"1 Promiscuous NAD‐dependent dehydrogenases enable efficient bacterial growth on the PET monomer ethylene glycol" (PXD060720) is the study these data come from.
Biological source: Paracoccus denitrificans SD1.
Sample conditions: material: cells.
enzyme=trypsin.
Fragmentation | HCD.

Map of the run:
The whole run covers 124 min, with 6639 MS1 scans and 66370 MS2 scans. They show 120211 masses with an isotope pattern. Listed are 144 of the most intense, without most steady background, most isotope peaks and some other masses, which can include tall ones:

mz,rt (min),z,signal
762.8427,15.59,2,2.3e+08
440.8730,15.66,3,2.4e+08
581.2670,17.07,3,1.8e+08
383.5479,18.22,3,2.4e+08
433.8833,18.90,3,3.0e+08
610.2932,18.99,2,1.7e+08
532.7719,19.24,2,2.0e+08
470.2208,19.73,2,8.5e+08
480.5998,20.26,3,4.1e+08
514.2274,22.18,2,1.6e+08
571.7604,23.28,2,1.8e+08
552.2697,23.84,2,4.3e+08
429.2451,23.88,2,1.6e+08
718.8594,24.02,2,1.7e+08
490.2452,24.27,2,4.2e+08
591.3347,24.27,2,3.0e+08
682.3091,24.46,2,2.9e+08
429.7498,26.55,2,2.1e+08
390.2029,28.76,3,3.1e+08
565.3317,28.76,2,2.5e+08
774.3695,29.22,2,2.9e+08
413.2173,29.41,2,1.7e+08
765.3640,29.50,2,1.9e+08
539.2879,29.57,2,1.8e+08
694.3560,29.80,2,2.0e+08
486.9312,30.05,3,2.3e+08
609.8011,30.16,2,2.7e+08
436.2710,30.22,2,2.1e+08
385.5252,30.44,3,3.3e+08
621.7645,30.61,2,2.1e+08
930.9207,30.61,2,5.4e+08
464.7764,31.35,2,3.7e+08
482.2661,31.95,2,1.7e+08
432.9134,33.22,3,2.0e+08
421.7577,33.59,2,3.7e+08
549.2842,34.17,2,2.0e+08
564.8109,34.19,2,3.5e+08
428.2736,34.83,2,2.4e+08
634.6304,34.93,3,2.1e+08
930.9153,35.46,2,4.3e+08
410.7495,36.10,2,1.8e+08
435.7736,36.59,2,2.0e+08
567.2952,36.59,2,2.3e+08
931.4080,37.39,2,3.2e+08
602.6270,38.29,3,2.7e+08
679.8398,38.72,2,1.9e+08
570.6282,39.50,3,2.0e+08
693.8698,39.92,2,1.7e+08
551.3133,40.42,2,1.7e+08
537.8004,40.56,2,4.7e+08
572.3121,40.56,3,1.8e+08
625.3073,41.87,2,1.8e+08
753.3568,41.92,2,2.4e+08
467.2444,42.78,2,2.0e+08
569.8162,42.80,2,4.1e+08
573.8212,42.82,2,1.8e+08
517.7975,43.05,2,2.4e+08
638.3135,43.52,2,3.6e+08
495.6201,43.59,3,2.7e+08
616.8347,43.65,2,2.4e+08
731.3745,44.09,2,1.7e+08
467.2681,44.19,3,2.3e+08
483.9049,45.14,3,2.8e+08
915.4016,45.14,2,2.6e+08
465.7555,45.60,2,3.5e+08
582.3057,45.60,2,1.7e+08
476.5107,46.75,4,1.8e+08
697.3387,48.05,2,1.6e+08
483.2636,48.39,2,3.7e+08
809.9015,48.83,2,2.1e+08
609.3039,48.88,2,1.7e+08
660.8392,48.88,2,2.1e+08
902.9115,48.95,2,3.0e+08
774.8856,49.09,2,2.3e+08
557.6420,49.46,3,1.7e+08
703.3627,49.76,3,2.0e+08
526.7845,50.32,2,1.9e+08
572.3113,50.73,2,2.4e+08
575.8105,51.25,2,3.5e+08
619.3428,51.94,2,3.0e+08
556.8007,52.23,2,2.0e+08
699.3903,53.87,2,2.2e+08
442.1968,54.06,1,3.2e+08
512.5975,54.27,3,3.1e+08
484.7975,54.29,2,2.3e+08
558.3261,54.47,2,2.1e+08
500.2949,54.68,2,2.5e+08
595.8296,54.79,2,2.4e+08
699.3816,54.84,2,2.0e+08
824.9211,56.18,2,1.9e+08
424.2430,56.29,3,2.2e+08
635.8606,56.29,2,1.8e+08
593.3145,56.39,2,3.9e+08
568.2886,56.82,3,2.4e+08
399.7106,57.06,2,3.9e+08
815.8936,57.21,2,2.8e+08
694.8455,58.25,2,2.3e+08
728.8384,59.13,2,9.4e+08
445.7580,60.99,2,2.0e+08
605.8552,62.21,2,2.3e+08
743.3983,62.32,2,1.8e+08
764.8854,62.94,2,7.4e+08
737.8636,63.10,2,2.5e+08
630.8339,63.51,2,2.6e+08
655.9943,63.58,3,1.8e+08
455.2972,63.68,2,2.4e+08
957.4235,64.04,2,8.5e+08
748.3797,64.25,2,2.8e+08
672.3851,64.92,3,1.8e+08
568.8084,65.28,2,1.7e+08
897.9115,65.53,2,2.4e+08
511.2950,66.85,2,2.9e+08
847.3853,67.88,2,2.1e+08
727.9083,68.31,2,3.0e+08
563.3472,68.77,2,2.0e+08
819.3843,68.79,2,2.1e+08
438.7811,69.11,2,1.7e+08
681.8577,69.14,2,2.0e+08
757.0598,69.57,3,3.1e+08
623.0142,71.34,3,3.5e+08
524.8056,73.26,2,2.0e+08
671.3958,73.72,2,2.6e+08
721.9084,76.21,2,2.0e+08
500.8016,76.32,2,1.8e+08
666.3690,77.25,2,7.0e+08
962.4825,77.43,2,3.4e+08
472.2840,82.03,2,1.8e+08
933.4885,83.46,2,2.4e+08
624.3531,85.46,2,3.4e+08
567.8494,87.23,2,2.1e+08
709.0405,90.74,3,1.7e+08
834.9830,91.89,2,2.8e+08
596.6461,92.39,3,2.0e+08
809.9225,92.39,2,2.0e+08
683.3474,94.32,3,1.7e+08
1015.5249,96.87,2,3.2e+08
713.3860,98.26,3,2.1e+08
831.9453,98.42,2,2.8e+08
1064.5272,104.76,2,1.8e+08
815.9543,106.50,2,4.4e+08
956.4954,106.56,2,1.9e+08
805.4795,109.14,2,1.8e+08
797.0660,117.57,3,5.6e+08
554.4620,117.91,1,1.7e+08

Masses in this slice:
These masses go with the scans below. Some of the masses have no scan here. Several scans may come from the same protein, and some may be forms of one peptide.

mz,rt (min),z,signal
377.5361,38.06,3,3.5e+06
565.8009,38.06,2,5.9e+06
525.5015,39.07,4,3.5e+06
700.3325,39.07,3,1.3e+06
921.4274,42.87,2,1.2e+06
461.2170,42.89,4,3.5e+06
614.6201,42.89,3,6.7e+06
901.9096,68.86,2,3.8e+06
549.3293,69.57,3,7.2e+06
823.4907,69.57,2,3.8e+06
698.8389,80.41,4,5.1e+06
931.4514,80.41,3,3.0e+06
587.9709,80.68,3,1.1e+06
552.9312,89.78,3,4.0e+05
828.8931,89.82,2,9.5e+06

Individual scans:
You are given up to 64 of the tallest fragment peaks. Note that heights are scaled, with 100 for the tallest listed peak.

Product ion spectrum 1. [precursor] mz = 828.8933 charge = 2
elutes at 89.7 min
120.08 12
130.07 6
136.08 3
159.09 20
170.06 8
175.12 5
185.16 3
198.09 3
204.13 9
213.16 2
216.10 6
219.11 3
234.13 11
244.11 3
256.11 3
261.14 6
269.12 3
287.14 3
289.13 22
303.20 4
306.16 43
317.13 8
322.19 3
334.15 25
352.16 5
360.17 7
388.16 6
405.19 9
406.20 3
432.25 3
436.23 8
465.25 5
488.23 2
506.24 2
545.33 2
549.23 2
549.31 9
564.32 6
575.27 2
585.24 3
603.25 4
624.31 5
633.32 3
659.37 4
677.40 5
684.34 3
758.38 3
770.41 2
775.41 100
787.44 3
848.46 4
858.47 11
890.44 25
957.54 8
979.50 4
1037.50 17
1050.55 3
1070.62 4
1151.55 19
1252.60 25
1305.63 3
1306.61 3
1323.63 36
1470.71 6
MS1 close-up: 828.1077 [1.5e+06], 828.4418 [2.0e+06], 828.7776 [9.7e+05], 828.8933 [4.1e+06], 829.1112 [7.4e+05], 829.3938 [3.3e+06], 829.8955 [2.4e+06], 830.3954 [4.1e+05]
Matched peaks: 175.12 -> y1, 322.19 -> y2, 436.23 -> y3, 549.31 -> y4, 775.41 -> y6, 890.44 -> y7, 1037.50 -> y8, 1151.55 -> y9, 1252.60 -> y10, 1323.63 -> y11, 1470.71 -> y12, 334.15 -> b2, 405.19 -> b3, 506.24 -> b4, 758.38 -> y6-NH3, 1305.63 -> y11-H2O, 1306.61 -> y11-NH3, 488.23 -> b4-H2O, 603.25 -> b5-NH3, 306.16 -> a2, 198.09 -> TN-H2O internal, 216.10 -> TN internal, 219.11 -> FA internal, 269.12 -> ATN-H2O internal, 287.14 -> ATN internal, 120.08 -> imm F, 159.09 -> imm W
Peptide call: WFATNFDPEINFR
ID confidence: 0.99
Protein: Carboxynorspermidine dehydrogenase (Pden_2955, A1B695)
Probably mixed in: VDHLVIGGGMANTFLVAQNIEVGK, charge 3, m/z 828.11; its peaks: 204.13 -> y2, 303.20 -> y3, 352.16 -> b3, 432.25 -> y4, 465.25 -> b4, 545.33 -> y5, 564.32 -> b5, 659.37 -> y6, 677.40 -> b6, 787.44 -> y7, 848.46 -> b9, 858.47 -> y8, 957.54 -> y9, 979.50 -> b10, 1070.62 -> y10

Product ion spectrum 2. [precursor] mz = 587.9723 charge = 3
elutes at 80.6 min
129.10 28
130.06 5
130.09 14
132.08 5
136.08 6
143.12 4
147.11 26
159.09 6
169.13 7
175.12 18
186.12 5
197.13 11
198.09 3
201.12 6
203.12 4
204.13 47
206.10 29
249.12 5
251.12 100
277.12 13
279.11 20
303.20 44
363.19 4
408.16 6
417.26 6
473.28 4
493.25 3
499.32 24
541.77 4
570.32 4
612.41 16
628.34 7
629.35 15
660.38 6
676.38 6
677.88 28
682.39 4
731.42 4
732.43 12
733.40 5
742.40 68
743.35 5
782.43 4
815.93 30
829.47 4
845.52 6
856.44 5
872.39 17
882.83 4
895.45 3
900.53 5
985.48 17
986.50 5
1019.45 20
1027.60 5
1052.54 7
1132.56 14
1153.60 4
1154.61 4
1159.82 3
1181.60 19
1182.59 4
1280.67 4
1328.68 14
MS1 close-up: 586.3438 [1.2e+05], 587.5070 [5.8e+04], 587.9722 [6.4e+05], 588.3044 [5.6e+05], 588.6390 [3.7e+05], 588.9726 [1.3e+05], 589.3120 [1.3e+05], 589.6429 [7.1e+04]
Matched peaks: 147.11 -> y1, 204.13 -> y2, 303.20 -> y3, 499.32 -> y5, 612.41 -> y6, 628.34 -> y11(2+), 677.88 -> y12(2+), 742.40 -> y13(2+), 815.93 -> y14(2+), 279.11 -> b2, 408.16 -> b3, 129.10 -> y1-H2O, 130.09 -> y1-NH3, 186.12 -> y2-H2O, 733.40 -> y13-H2O(2+), 251.12 -> a2, 169.13 -> PV-CO internal, 197.13 -> PV internal, 249.12 -> FE-CO internal, 277.12 -> FE internal, 159.09 -> imm W
Peptide call: MFEVGREWDLPVVGK
ID confidence: 0.99
Protein: Carboxynorspermidine dehydrogenase (Pden_2955, A1B695)

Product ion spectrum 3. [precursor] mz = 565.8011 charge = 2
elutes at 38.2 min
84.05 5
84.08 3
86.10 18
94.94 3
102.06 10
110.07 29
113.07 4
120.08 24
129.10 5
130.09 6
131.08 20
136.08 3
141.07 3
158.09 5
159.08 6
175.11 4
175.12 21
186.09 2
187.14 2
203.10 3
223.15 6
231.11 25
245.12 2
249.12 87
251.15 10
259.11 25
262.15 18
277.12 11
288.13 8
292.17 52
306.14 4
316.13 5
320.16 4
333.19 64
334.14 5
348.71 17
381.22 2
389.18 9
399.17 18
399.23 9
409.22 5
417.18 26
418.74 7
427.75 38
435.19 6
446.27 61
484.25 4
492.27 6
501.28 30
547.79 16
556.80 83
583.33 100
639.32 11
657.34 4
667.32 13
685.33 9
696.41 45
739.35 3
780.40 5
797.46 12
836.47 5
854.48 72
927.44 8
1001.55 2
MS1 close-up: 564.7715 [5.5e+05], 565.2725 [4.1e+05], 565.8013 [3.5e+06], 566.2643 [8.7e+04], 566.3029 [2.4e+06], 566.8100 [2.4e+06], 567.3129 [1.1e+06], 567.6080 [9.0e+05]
Matched peaks: 175.12 -> y1, 262.15 -> y2, 333.19 -> y3, 446.27 -> y4, 583.33 -> y5, 292.17 -> y5(2+), 696.41 -> y6, 348.71 -> y6(2+), 797.46 -> y7, 399.23 -> y7(2+), 854.48 -> y8, 427.75 -> y8(2+), 1001.55 -> y9, 501.28 -> y9(2+), 277.12 -> b2, 334.14 -> b3, 435.19 -> b4, 685.33 -> b6, 158.09 -> y1-NH3, 245.12 -> y2-NH3, 836.47 -> y8-H2O, 418.74 -> y8-H2O(2+), 492.27 -> y9-H2O(2+), 259.11 -> b2-H2O, 316.13 -> b3-H2O, 417.18 -> b4-H2O, 667.32 -> b6-H2O, 780.40 -> b7-H2O, 102.06 -> a1, 249.12 -> a2, 306.14 -> a3, 657.34 -> a6, 556.80 -> p-H2O(2+), 131.08 -> GT-CO internal, 141.07 -> GT-H2O internal, 159.08 -> GT internal, 223.15 -> LH-CO internal, 251.15 -> LH internal, 409.22 -> GTLH internal, 84.05 -> imm E-H2O, 86.10 -> imm L/I, 110.07 -> imm H, 120.08 -> imm F
Peptide call: EFGTLHIASR
ID confidence: 0.99
Protein: Carboxynorspermidine dehydrogenase (Pden_2955, A1B695)

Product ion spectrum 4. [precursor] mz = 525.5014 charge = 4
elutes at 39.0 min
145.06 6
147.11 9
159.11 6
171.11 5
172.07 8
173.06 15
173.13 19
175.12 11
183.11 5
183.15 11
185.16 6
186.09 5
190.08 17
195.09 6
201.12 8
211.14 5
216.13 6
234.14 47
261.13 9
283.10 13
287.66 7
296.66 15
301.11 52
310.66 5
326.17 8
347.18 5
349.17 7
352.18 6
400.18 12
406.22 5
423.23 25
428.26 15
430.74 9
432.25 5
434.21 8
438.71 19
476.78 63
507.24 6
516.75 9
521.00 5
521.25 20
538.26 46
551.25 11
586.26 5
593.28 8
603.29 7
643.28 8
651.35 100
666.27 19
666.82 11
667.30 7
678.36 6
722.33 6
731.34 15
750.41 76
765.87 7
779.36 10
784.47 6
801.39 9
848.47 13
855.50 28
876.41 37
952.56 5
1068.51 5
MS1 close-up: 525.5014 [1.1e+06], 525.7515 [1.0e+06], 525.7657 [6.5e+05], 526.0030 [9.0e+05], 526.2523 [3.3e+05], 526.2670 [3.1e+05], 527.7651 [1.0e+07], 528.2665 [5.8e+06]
Matched peaks: 147.11 -> y1, 234.14 -> y2, 349.17 -> y3, 551.25 -> y5, 666.27 -> y6, 779.36 -> y7, 876.41 -> y8, 438.71 -> y8(2+), 507.24 -> y9(2+), 593.28 -> y11(2+), 666.82 -> y12(2+), 731.34 -> y13(2+), 216.13 -> y2-H2O, 722.33 -> y13-H2O(2+), 434.21 -> b4-H2O, 261.13 -> b5-H2O(2+), 310.66 -> b6-H2O(2+), 1068.51 -> b10-H2O, 603.29 -> b11-H2O(2+), 765.87 -> b14-H2O(2+), 801.39 -> b15-H2O(2+), 521.00 -> p-H2O(4+), 521.25 -> p-NH3(4+), 326.17 -> PLD internal, 643.28 -> PLDAMD internal
Peptide call: EKGHSVEFTAHPLDAMDSK
ID confidence: 0.99
Protein: Carboxynorspermidine dehydrogenase (Pden_2955, A1B695)

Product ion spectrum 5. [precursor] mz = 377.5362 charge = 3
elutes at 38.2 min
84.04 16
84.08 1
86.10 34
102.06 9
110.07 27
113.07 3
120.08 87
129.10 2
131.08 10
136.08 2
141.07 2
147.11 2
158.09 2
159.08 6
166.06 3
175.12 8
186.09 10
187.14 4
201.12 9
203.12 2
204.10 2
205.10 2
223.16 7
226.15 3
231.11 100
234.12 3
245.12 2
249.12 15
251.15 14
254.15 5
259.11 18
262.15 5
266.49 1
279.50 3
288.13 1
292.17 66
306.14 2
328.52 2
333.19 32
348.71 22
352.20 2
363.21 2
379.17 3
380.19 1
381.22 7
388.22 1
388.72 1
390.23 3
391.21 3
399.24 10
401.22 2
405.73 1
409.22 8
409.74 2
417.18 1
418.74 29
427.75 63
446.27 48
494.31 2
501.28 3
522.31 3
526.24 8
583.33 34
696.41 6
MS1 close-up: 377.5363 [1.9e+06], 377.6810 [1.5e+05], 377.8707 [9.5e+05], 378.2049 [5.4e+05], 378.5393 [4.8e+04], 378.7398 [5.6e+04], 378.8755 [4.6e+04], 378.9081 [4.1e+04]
Same neutral mass as scan 3, in a different charge state and at about the same time. Shared peaks include scan 3's y4, y5, y5(2+), y6, y6(2+), y7(2+), y8(2+) and y9(2+).
Matched peaks: 175.12 -> y1, 262.15 -> y2, 333.19 -> y3, 446.27 -> y4, 583.33 -> y5, 292.17 -> y5(2+), 696.41 -> y6, 348.71 -> y6(2+), 399.24 -> y7(2+), 266.49 -> y7(3+), 427.75 -> y8(2+), 501.28 -> y9(2+), 158.09 -> y1-NH3, 245.12 -> y2-NH3, 390.23 -> y7-H2O(2+), 418.74 -> y8-H2O(2+), 259.11 -> b2-H2O, 417.18 -> b4-H2O, 102.06 -> a1, 249.12 -> a2, 306.14 -> a3, 131.08 -> GT-CO internal, 141.07 -> GT-H2O internal, 159.08 -> GT internal, 205.10 -> FG internal, 223.16 -> LH-CO internal, 251.15 -> LH internal, 352.20 -> TLH internal, 409.22 -> GTLH internal, 84.04 -> imm E-H2O, 86.10 -> imm L/I, 110.07 -> imm H, 120.08 -> imm F
Peptide call: EFGTLHIASR
ID confidence: 0.99
Protein: Carboxynorspermidine dehydrogenase (Pden_2955, A1B695)

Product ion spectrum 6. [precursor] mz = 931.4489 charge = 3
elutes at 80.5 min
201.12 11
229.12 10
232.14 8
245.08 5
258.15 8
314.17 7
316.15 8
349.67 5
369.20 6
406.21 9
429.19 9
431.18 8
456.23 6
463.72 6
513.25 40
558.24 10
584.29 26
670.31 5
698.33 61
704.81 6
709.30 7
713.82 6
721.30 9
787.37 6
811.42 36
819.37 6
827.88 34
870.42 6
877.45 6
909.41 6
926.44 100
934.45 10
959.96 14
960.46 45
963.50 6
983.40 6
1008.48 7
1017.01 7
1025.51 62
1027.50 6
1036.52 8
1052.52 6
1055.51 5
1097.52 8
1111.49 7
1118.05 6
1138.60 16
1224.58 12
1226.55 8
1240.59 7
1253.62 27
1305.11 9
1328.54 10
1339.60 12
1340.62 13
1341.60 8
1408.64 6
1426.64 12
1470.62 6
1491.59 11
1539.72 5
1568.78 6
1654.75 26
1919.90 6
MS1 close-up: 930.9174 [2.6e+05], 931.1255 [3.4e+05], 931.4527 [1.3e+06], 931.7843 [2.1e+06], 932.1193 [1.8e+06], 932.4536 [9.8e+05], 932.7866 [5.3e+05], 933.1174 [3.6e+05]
Matched peaks: 232.14 -> y2, 369.20 -> y3, 456.23 -> y4, 513.25 -> y5, 584.29 -> y6, 698.33 -> y7, 349.67 -> y7(2+), 811.42 -> y8, 406.21 -> y8(2+), 926.44 -> y9, 463.72 -> y9(2+), 1025.51 -> y10, 1138.60 -> y11, 1253.62 -> y12, 1036.52 -> y19(2+), 1118.05 -> y20(2+), 314.17 -> b3, 429.19 -> b4, 558.24 -> b5, 721.30 -> b6, 983.40 -> b8, 1111.49 -> b9, 1224.58 -> b10, 1339.60 -> b11, 1426.64 -> b12, 713.82 -> b12(2+), 1539.72 -> b13, 1654.75 -> b14, 827.88 -> b14(2+), 909.41 -> y9-NH3, 1008.48 -> y10-NH3, 1408.64 -> b12-H2O, 704.81 -> b12-H2O(2+), 819.37 -> b14-NH3(2+), 201.12 -> SI internal, 229.12 -> ID internal, 245.08 -> ED internal, 316.15 -> IDS internal, 431.18 -> DSID internal, 1340.62 -> b11 M+1
Peptide call: LAEDEYFDKIDSIDIVDINAGSHGR
ID confidence: 0.99
Protein: Carboxynorspermidine dehydrogenase (Pden_2955, A1B695)

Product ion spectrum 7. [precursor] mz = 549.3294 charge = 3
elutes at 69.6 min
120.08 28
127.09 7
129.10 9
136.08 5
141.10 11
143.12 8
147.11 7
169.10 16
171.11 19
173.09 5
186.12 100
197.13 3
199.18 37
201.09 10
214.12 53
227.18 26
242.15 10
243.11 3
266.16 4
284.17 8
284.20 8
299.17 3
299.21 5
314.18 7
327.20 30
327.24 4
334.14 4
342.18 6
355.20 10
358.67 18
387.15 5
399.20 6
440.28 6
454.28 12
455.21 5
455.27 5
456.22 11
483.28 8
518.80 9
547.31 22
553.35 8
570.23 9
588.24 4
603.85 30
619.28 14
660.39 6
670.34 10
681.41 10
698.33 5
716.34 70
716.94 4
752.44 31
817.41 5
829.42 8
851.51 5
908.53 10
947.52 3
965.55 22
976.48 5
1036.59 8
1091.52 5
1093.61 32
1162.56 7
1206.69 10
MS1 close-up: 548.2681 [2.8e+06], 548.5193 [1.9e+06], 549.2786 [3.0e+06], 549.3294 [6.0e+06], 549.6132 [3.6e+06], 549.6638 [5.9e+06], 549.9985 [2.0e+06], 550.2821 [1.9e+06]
Matched peaks: 147.11 -> y1, 284.17 -> y2, 454.28 -> y4, 553.35 -> y5, 681.41 -> y6, 752.44 -> y7, 851.51 -> y8, 908.53 -> y9, 965.55 -> y10, 483.28 -> y10(2+), 1036.59 -> y11, 518.80 -> y11(2+), 1093.61 -> y12, 547.31 -> y12(2+), 1206.69 -> y13, 603.85 -> y13(2+), 660.39 -> y14(2+), 716.94 -> y15(2+), 214.12 -> b2, 327.20 -> b3, 440.28 -> b4, 129.10 -> y1-H2O, 266.16 -> y2-H2O, 186.12 -> a2, 299.21 -> a3, 199.18 -> LI-CO internal, 227.18 -> LI internal, 242.15 -> IGA internal, 243.11 -> GAGG internal, 299.17 -> VAQ internal
Peptide call: NVLIIGAGGVAQVVAHK
ID confidence: 0.99
Protein: Carboxynorspermidine dehydrogenase (Pden_2955, A1B695)
Probably mixed in: LGLAEADFLPYGHDK, charge 3, m/z 549.28; its peaks: 171.11 -> b2, 284.20 -> b3, 399.20 -> y3, 456.22 -> y4, 619.28 -> y5, 670.34 -> b7, 716.34 -> y6, 817.41 -> b8, 829.42 -> y7, 976.48 -> y8, 1091.52 -> y9, 1162.56 -> y10

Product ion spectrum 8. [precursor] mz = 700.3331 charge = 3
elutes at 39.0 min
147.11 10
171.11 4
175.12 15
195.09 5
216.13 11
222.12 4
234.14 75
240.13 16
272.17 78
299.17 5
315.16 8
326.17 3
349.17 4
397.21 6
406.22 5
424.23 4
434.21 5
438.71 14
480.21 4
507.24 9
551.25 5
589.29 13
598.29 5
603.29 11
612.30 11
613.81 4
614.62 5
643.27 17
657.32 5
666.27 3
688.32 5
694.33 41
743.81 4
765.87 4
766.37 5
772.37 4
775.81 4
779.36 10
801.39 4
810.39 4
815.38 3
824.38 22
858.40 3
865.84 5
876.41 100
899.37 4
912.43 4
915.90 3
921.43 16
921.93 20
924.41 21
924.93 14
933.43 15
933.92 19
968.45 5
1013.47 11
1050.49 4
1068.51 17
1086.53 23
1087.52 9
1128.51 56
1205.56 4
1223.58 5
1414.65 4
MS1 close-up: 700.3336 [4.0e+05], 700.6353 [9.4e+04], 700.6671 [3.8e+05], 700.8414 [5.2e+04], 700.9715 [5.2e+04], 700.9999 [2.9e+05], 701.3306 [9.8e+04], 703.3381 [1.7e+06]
Same neutral mass as scan 4, in a different charge state and at about the same time. Shared peaks include that scan's y2, y3, y5, y6, y7, y8, y8(2+) and y9(2+).
Matched peaks: 147.11 -> y1, 234.14 -> y2, 349.17 -> y3, 480.21 -> y4, 551.25 -> y5, 666.27 -> y6, 779.36 -> y7, 876.41 -> y8, 438.71 -> y8(2+), 1013.47 -> y9, 507.24 -> y9(2+), 824.38 -> y15(2+), 921.43 -> y17(2+), 614.62 -> y17(3+), 657.32 -> y18(3+), 315.16 -> b3, 1086.53 -> b10, 1223.58 -> b11, 612.30 -> b11(2+), 810.39 -> b15(2+), 933.43 -> b17(2+), 216.13 -> y2-H2O, 858.40 -> y8-H2O, 772.37 -> y14-NH3(2+), 815.38 -> y15-H2O(2+), 912.43 -> y17-H2O(2+), 240.13 -> b2-H2O, 434.21 -> b4-H2O, 1068.51 -> b10-H2O, 1205.56 -> b11-H2O, 603.29 -> b11-H2O(2+), 765.87 -> b14-H2O(2+), 766.37 -> b14-NH3(2+), 801.39 -> b15-H2O(2+), 924.41 -> b17-H2O(2+), 924.93 -> b17-NH3(2+), 694.33 -> p-H2O(3+), 195.09 -> GH internal, 326.17 -> PLD internal, 397.21 -> PLDA internal, 921.93 -> y17(2+) M+1, 933.92 -> b17(2+) M+1
Peptide call: EKGHSVEFTAHPLDAMDSK
ID confidence: 0.99
Protein: Carboxynorspermidine dehydrogenase (Pden_2955, A1B695)

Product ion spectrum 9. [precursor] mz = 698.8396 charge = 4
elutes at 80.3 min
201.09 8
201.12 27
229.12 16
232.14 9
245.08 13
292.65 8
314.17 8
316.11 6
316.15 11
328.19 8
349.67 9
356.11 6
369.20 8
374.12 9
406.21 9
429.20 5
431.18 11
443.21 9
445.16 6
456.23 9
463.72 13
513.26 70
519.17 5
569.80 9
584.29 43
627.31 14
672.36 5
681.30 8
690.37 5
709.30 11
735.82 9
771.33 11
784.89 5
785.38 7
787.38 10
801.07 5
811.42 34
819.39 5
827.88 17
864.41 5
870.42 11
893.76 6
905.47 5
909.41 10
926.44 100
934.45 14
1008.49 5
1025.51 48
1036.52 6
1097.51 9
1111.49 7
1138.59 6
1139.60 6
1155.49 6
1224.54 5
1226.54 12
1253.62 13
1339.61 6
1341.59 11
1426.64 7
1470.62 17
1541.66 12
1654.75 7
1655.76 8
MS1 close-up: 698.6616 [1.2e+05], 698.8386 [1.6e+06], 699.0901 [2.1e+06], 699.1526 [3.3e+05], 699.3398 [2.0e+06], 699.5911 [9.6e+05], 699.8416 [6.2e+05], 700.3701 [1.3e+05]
The same neutral mass as scan 6, in a different charge state and at about the same time. The peaks in common include scan 6's y8, y8(2+), y9, y9(2+), y10, y11, y12 and y19(2+).
Matched peaks: 232.14 -> y2, 369.20 -> y3, 456.23 -> y4, 513.26 -> y5, 584.29 -> y6, 292.65 -> y6(2+), 349.67 -> y7(2+), 811.42 -> y8, 406.21 -> y8(2+), 926.44 -> y9, 463.72 -> y9(2+), 1025.51 -> y10, 1138.59 -> y11, 569.80 -> y11(2+), 1253.62 -> y12, 627.31 -> y12(2+), 784.89 -> y15(2+), 905.47 -> y17(2+), 1036.52 -> y19(2+), 893.76 -> y24(3+), 314.17 -> b3, 429.20 -> b4, 1111.49 -> b9, 1339.61 -> b11, 1426.64 -> b12, 1654.75 -> b14, 827.88 -> b14(2+), 681.30 -> y7-NH3, 909.41 -> y9-NH3, 1008.49 -> y10-NH3, 201.09 -> AE internal, 201.12 -> SI internal, 229.12 -> ID internal, 245.08 -> ED internal, 316.11 -> AED internal, 316.15 -> IDS internal, 328.19 -> DIV internal, 356.11 -> EDE-H2O internal, 374.12 -> EDE internal, 431.18 -> DSID internal, 443.21 -> DIVD internal, 445.16 -> AEDE internal, 1139.60 -> y11 M+1, 1655.76 -> b14 M+1
Peptide call: LAEDEYFDKIDSIDIVDINAGSHGR
ID confidence: 0.99
Protein: Carboxynorspermidine dehydrogenase (Pden_2955, A1B695)

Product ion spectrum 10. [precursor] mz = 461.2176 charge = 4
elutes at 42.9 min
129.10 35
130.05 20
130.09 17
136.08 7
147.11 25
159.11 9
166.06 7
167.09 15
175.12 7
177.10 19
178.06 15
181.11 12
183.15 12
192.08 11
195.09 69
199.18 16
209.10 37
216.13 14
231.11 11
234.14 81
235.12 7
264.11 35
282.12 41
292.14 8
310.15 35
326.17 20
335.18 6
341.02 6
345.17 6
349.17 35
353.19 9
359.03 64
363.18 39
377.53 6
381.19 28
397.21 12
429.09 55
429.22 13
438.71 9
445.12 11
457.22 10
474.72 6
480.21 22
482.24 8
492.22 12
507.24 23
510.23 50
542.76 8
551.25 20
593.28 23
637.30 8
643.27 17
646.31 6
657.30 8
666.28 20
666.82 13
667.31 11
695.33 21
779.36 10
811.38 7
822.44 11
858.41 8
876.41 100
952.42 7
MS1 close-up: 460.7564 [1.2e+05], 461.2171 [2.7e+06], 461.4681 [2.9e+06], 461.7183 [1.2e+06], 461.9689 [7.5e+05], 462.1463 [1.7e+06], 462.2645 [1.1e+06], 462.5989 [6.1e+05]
Against scan 4, the neutral mass is about 257.14 Da lighter. Shared peaks include that scan's y5, y6, y7, y8, y8(2+), y9(2+), y11(2+) and y12(2+).
Matched peaks: 147.11 -> y1, 234.14 -> y2, 349.17 -> y3, 480.21 -> y4, 551.25 -> y5, 666.28 -> y6, 779.36 -> y7, 876.41 -> y8, 438.71 -> y8(2+), 507.24 -> y9(2+), 542.76 -> y10(2+), 593.28 -> y11(2+), 666.82 -> y12(2+), 195.09 -> b2, 282.12 -> b3, 381.19 -> b4, 510.23 -> b5, 657.30 -> b6, 646.31 -> b12(2+), 129.10 -> y1-H2O, 130.09 -> y1-NH3, 216.13 -> y2-H2O, 858.41 -> y8-H2O, 264.11 -> b3-H2O, 363.18 -> b4-H2O, 492.22 -> b5-H2O, 811.38 -> b8-H2O, 474.72 -> b9-H2O(2+), 637.30 -> b12-H2O(2+), 167.09 -> a2, 353.19 -> a4, 482.24 -> a5, 181.11 -> AH-CO internal, 209.10 -> AH internal, 235.12 -> HP internal, 292.14 -> TAH-H2O internal, 310.15 -> TAH internal, 326.17 -> PLD internal, 397.21 -> PLDA internal, 457.22 -> FTAH internal, 643.27 -> PLDAMD internal
Peptide call: GHSVEFTAHPLDAMDSK
ID confidence: 0.99
Protein: Carboxynorspermidine dehydrogenase (Pden_2955, A1B695)

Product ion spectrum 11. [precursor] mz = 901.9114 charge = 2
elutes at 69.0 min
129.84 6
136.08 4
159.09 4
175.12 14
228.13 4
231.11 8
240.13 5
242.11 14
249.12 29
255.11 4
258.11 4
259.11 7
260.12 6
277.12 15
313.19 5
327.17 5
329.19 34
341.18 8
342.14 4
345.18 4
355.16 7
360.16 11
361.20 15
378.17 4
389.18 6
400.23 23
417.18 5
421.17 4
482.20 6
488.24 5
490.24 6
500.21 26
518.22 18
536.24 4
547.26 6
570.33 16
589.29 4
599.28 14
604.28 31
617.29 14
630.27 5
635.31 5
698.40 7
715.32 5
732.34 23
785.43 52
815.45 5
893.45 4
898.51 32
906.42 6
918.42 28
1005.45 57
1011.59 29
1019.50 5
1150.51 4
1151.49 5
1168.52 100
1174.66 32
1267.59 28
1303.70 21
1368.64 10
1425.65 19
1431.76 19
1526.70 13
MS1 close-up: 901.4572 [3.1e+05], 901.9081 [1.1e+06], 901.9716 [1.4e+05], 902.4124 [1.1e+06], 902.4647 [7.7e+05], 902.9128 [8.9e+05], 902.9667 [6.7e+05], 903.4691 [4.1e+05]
Matched peaks: 175.12 -> y1, 361.20 -> y2, 490.24 -> y3, 547.26 -> y4, 604.28 -> y5, 732.34 -> y6, 918.42 -> y7, 1005.45 -> y8, 1168.52 -> y9, 1267.59 -> y10, 1368.64 -> y11, 1425.65 -> y12, 1526.70 -> y13, 277.12 -> b2, 378.17 -> b3, 536.24 -> b5, 635.31 -> b6, 715.32 -> y6-NH3, 1150.51 -> y9-H2O, 1151.49 -> y9-NH3, 259.11 -> b2-H2O, 360.16 -> b3-H2O, 417.18 -> b4-H2O, 518.22 -> b5-H2O, 617.29 -> b6-H2O, 249.12 -> a2, 242.11 -> TGT-H2O internal, 260.12 -> TGT internal, 136.08 -> imm Y, 159.09 -> imm W
Peptide call: EFTGTVYSWQGGEWR
ID confidence: 0.99
Protein: Carboxynorspermidine dehydrogenase (Pden_2955, A1B695)
Probably mixed in: ANSVQEYLISQGIAPGR, charge 2, m/z 901.97; its peaks: 329.19 -> y3, 400.23 -> y4, 570.33 -> y6, 698.40 -> y7, 785.43 -> y8, 898.51 -> y9, 1011.59 -> y10, 1174.66 -> y11, 1303.70 -> y12, 1431.76 -> y13

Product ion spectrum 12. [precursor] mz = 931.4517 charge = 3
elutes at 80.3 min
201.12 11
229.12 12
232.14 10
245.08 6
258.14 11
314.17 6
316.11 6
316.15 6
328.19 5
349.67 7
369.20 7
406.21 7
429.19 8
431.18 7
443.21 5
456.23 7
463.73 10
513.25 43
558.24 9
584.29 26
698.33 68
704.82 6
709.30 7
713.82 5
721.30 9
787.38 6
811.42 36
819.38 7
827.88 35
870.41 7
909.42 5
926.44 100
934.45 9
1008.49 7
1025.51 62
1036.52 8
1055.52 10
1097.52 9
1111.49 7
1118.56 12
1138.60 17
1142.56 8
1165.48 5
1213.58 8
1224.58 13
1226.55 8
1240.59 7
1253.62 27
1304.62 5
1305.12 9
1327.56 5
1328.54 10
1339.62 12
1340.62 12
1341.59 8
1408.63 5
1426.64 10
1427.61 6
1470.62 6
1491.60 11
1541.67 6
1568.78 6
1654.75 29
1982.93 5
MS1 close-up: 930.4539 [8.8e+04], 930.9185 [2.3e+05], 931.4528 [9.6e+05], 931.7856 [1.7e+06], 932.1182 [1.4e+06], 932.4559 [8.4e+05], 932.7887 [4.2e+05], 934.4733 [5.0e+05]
Same neutral mass as scan 9, at another charge and at about the same time. Recurring here: scan 9's y8, y8(2+), y9, y9(2+), y10, y11, y12 and y19(2+).
Matched peaks: 232.14 -> y2, 369.20 -> y3, 456.23 -> y4, 513.25 -> y5, 584.29 -> y6, 698.33 -> y7, 349.67 -> y7(2+), 811.42 -> y8, 406.21 -> y8(2+), 926.44 -> y9, 463.73 -> y9(2+), 1025.51 -> y10, 1138.60 -> y11, 1253.62 -> y12, 1568.78 -> y15, 1036.52 -> y19(2+), 1304.62 -> y23(2+), 314.17 -> b3, 429.19 -> b4, 558.24 -> b5, 721.30 -> b6, 1111.49 -> b9, 1224.58 -> b10, 1339.62 -> b11, 1426.64 -> b12, 713.82 -> b12(2+), 1654.75 -> b14, 827.88 -> b14(2+), 909.42 -> y9-NH3, 1008.49 -> y10-NH3, 1408.63 -> b12-H2O, 704.82 -> b12-H2O(2+), 201.12 -> SI internal, 229.12 -> ID internal, 245.08 -> ED internal, 316.11 -> AED internal, 316.15 -> IDS internal, 328.19 -> DIV internal, 431.18 -> DSID internal, 443.21 -> DIVD internal, 1305.12 -> y23(2+) M+1, 1340.62 -> b11 M+1
Peptide call: LAEDEYFDKIDSIDIVDINAGSHGR
ID confidence: 0.99
Protein: Carboxynorspermidine dehydrogenase (Pden_2955, A1B695)

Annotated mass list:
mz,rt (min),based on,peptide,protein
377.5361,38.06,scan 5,EFGTLHIASR,Carboxynorspermidine dehydrogenase (A1B695)
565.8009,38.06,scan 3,EFGTLHIASR,Carboxynorspermidine dehydrogenase (A1B695)
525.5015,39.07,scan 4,EKGHSVEFTAHPLDAMDSK,Carboxynorspermidine dehydrogenase (A1B695)
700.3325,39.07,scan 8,EKGHSVEFTAHPLDAMDSK,Carboxynorspermidine dehydrogenase (A1B695)
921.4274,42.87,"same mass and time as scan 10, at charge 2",GHSVEFTAHPLDAMDSK,Carboxynorspermidine dehydrogenase (A1B695)
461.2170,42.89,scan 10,GHSVEFTAHPLDAMDSK,Carboxynorspermidine dehydrogenase (A1B695)
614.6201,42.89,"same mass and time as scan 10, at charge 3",GHSVEFTAHPLDAMDSK,Carboxynorspermidine dehydrogenase (A1B695)
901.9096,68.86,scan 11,EFTGTVYSWQGGEWR,Carboxynorspermidine dehydrogenase (A1B695)
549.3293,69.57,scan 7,NVLIIGAGGVAQVVAHK,Carboxynorspermidine dehydrogenase (A1B695)
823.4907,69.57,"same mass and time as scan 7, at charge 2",NVLIIGAGGVAQVVAHK,Carboxynorspermidine dehydrogenase (A1B695)
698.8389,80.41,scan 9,LAEDEYFDKIDSIDIVDINAGSHGR,Carboxynorspermidine dehydrogenase (A1B695)
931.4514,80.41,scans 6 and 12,LAEDEYFDKIDSIDIVDINAGSHGR,Carboxynorspermidine dehydrogenase (A1B695)
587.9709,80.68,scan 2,MFEVGREWDLPVVGK,Carboxynorspermidine dehydrogenase (A1B695)
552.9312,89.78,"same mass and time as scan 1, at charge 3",WFATNFDPEINFR,Carboxynorspermidine dehydrogenase (A1B695)
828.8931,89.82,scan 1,WFATNFDPEINFR,Carboxynorspermidine dehydrogenase (A1B695)

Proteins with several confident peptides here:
- Scans 1, 2, 3, 4, 5, 6, 7, 8, 9, 10, 11 and 12: 8 peptides of Carboxynorspermidine dehydrogenase (Pden_2955, A1B695). These scans cover residues 4-20, 27-36, 50-68, 159-211 and 215-229 of its 407 residues.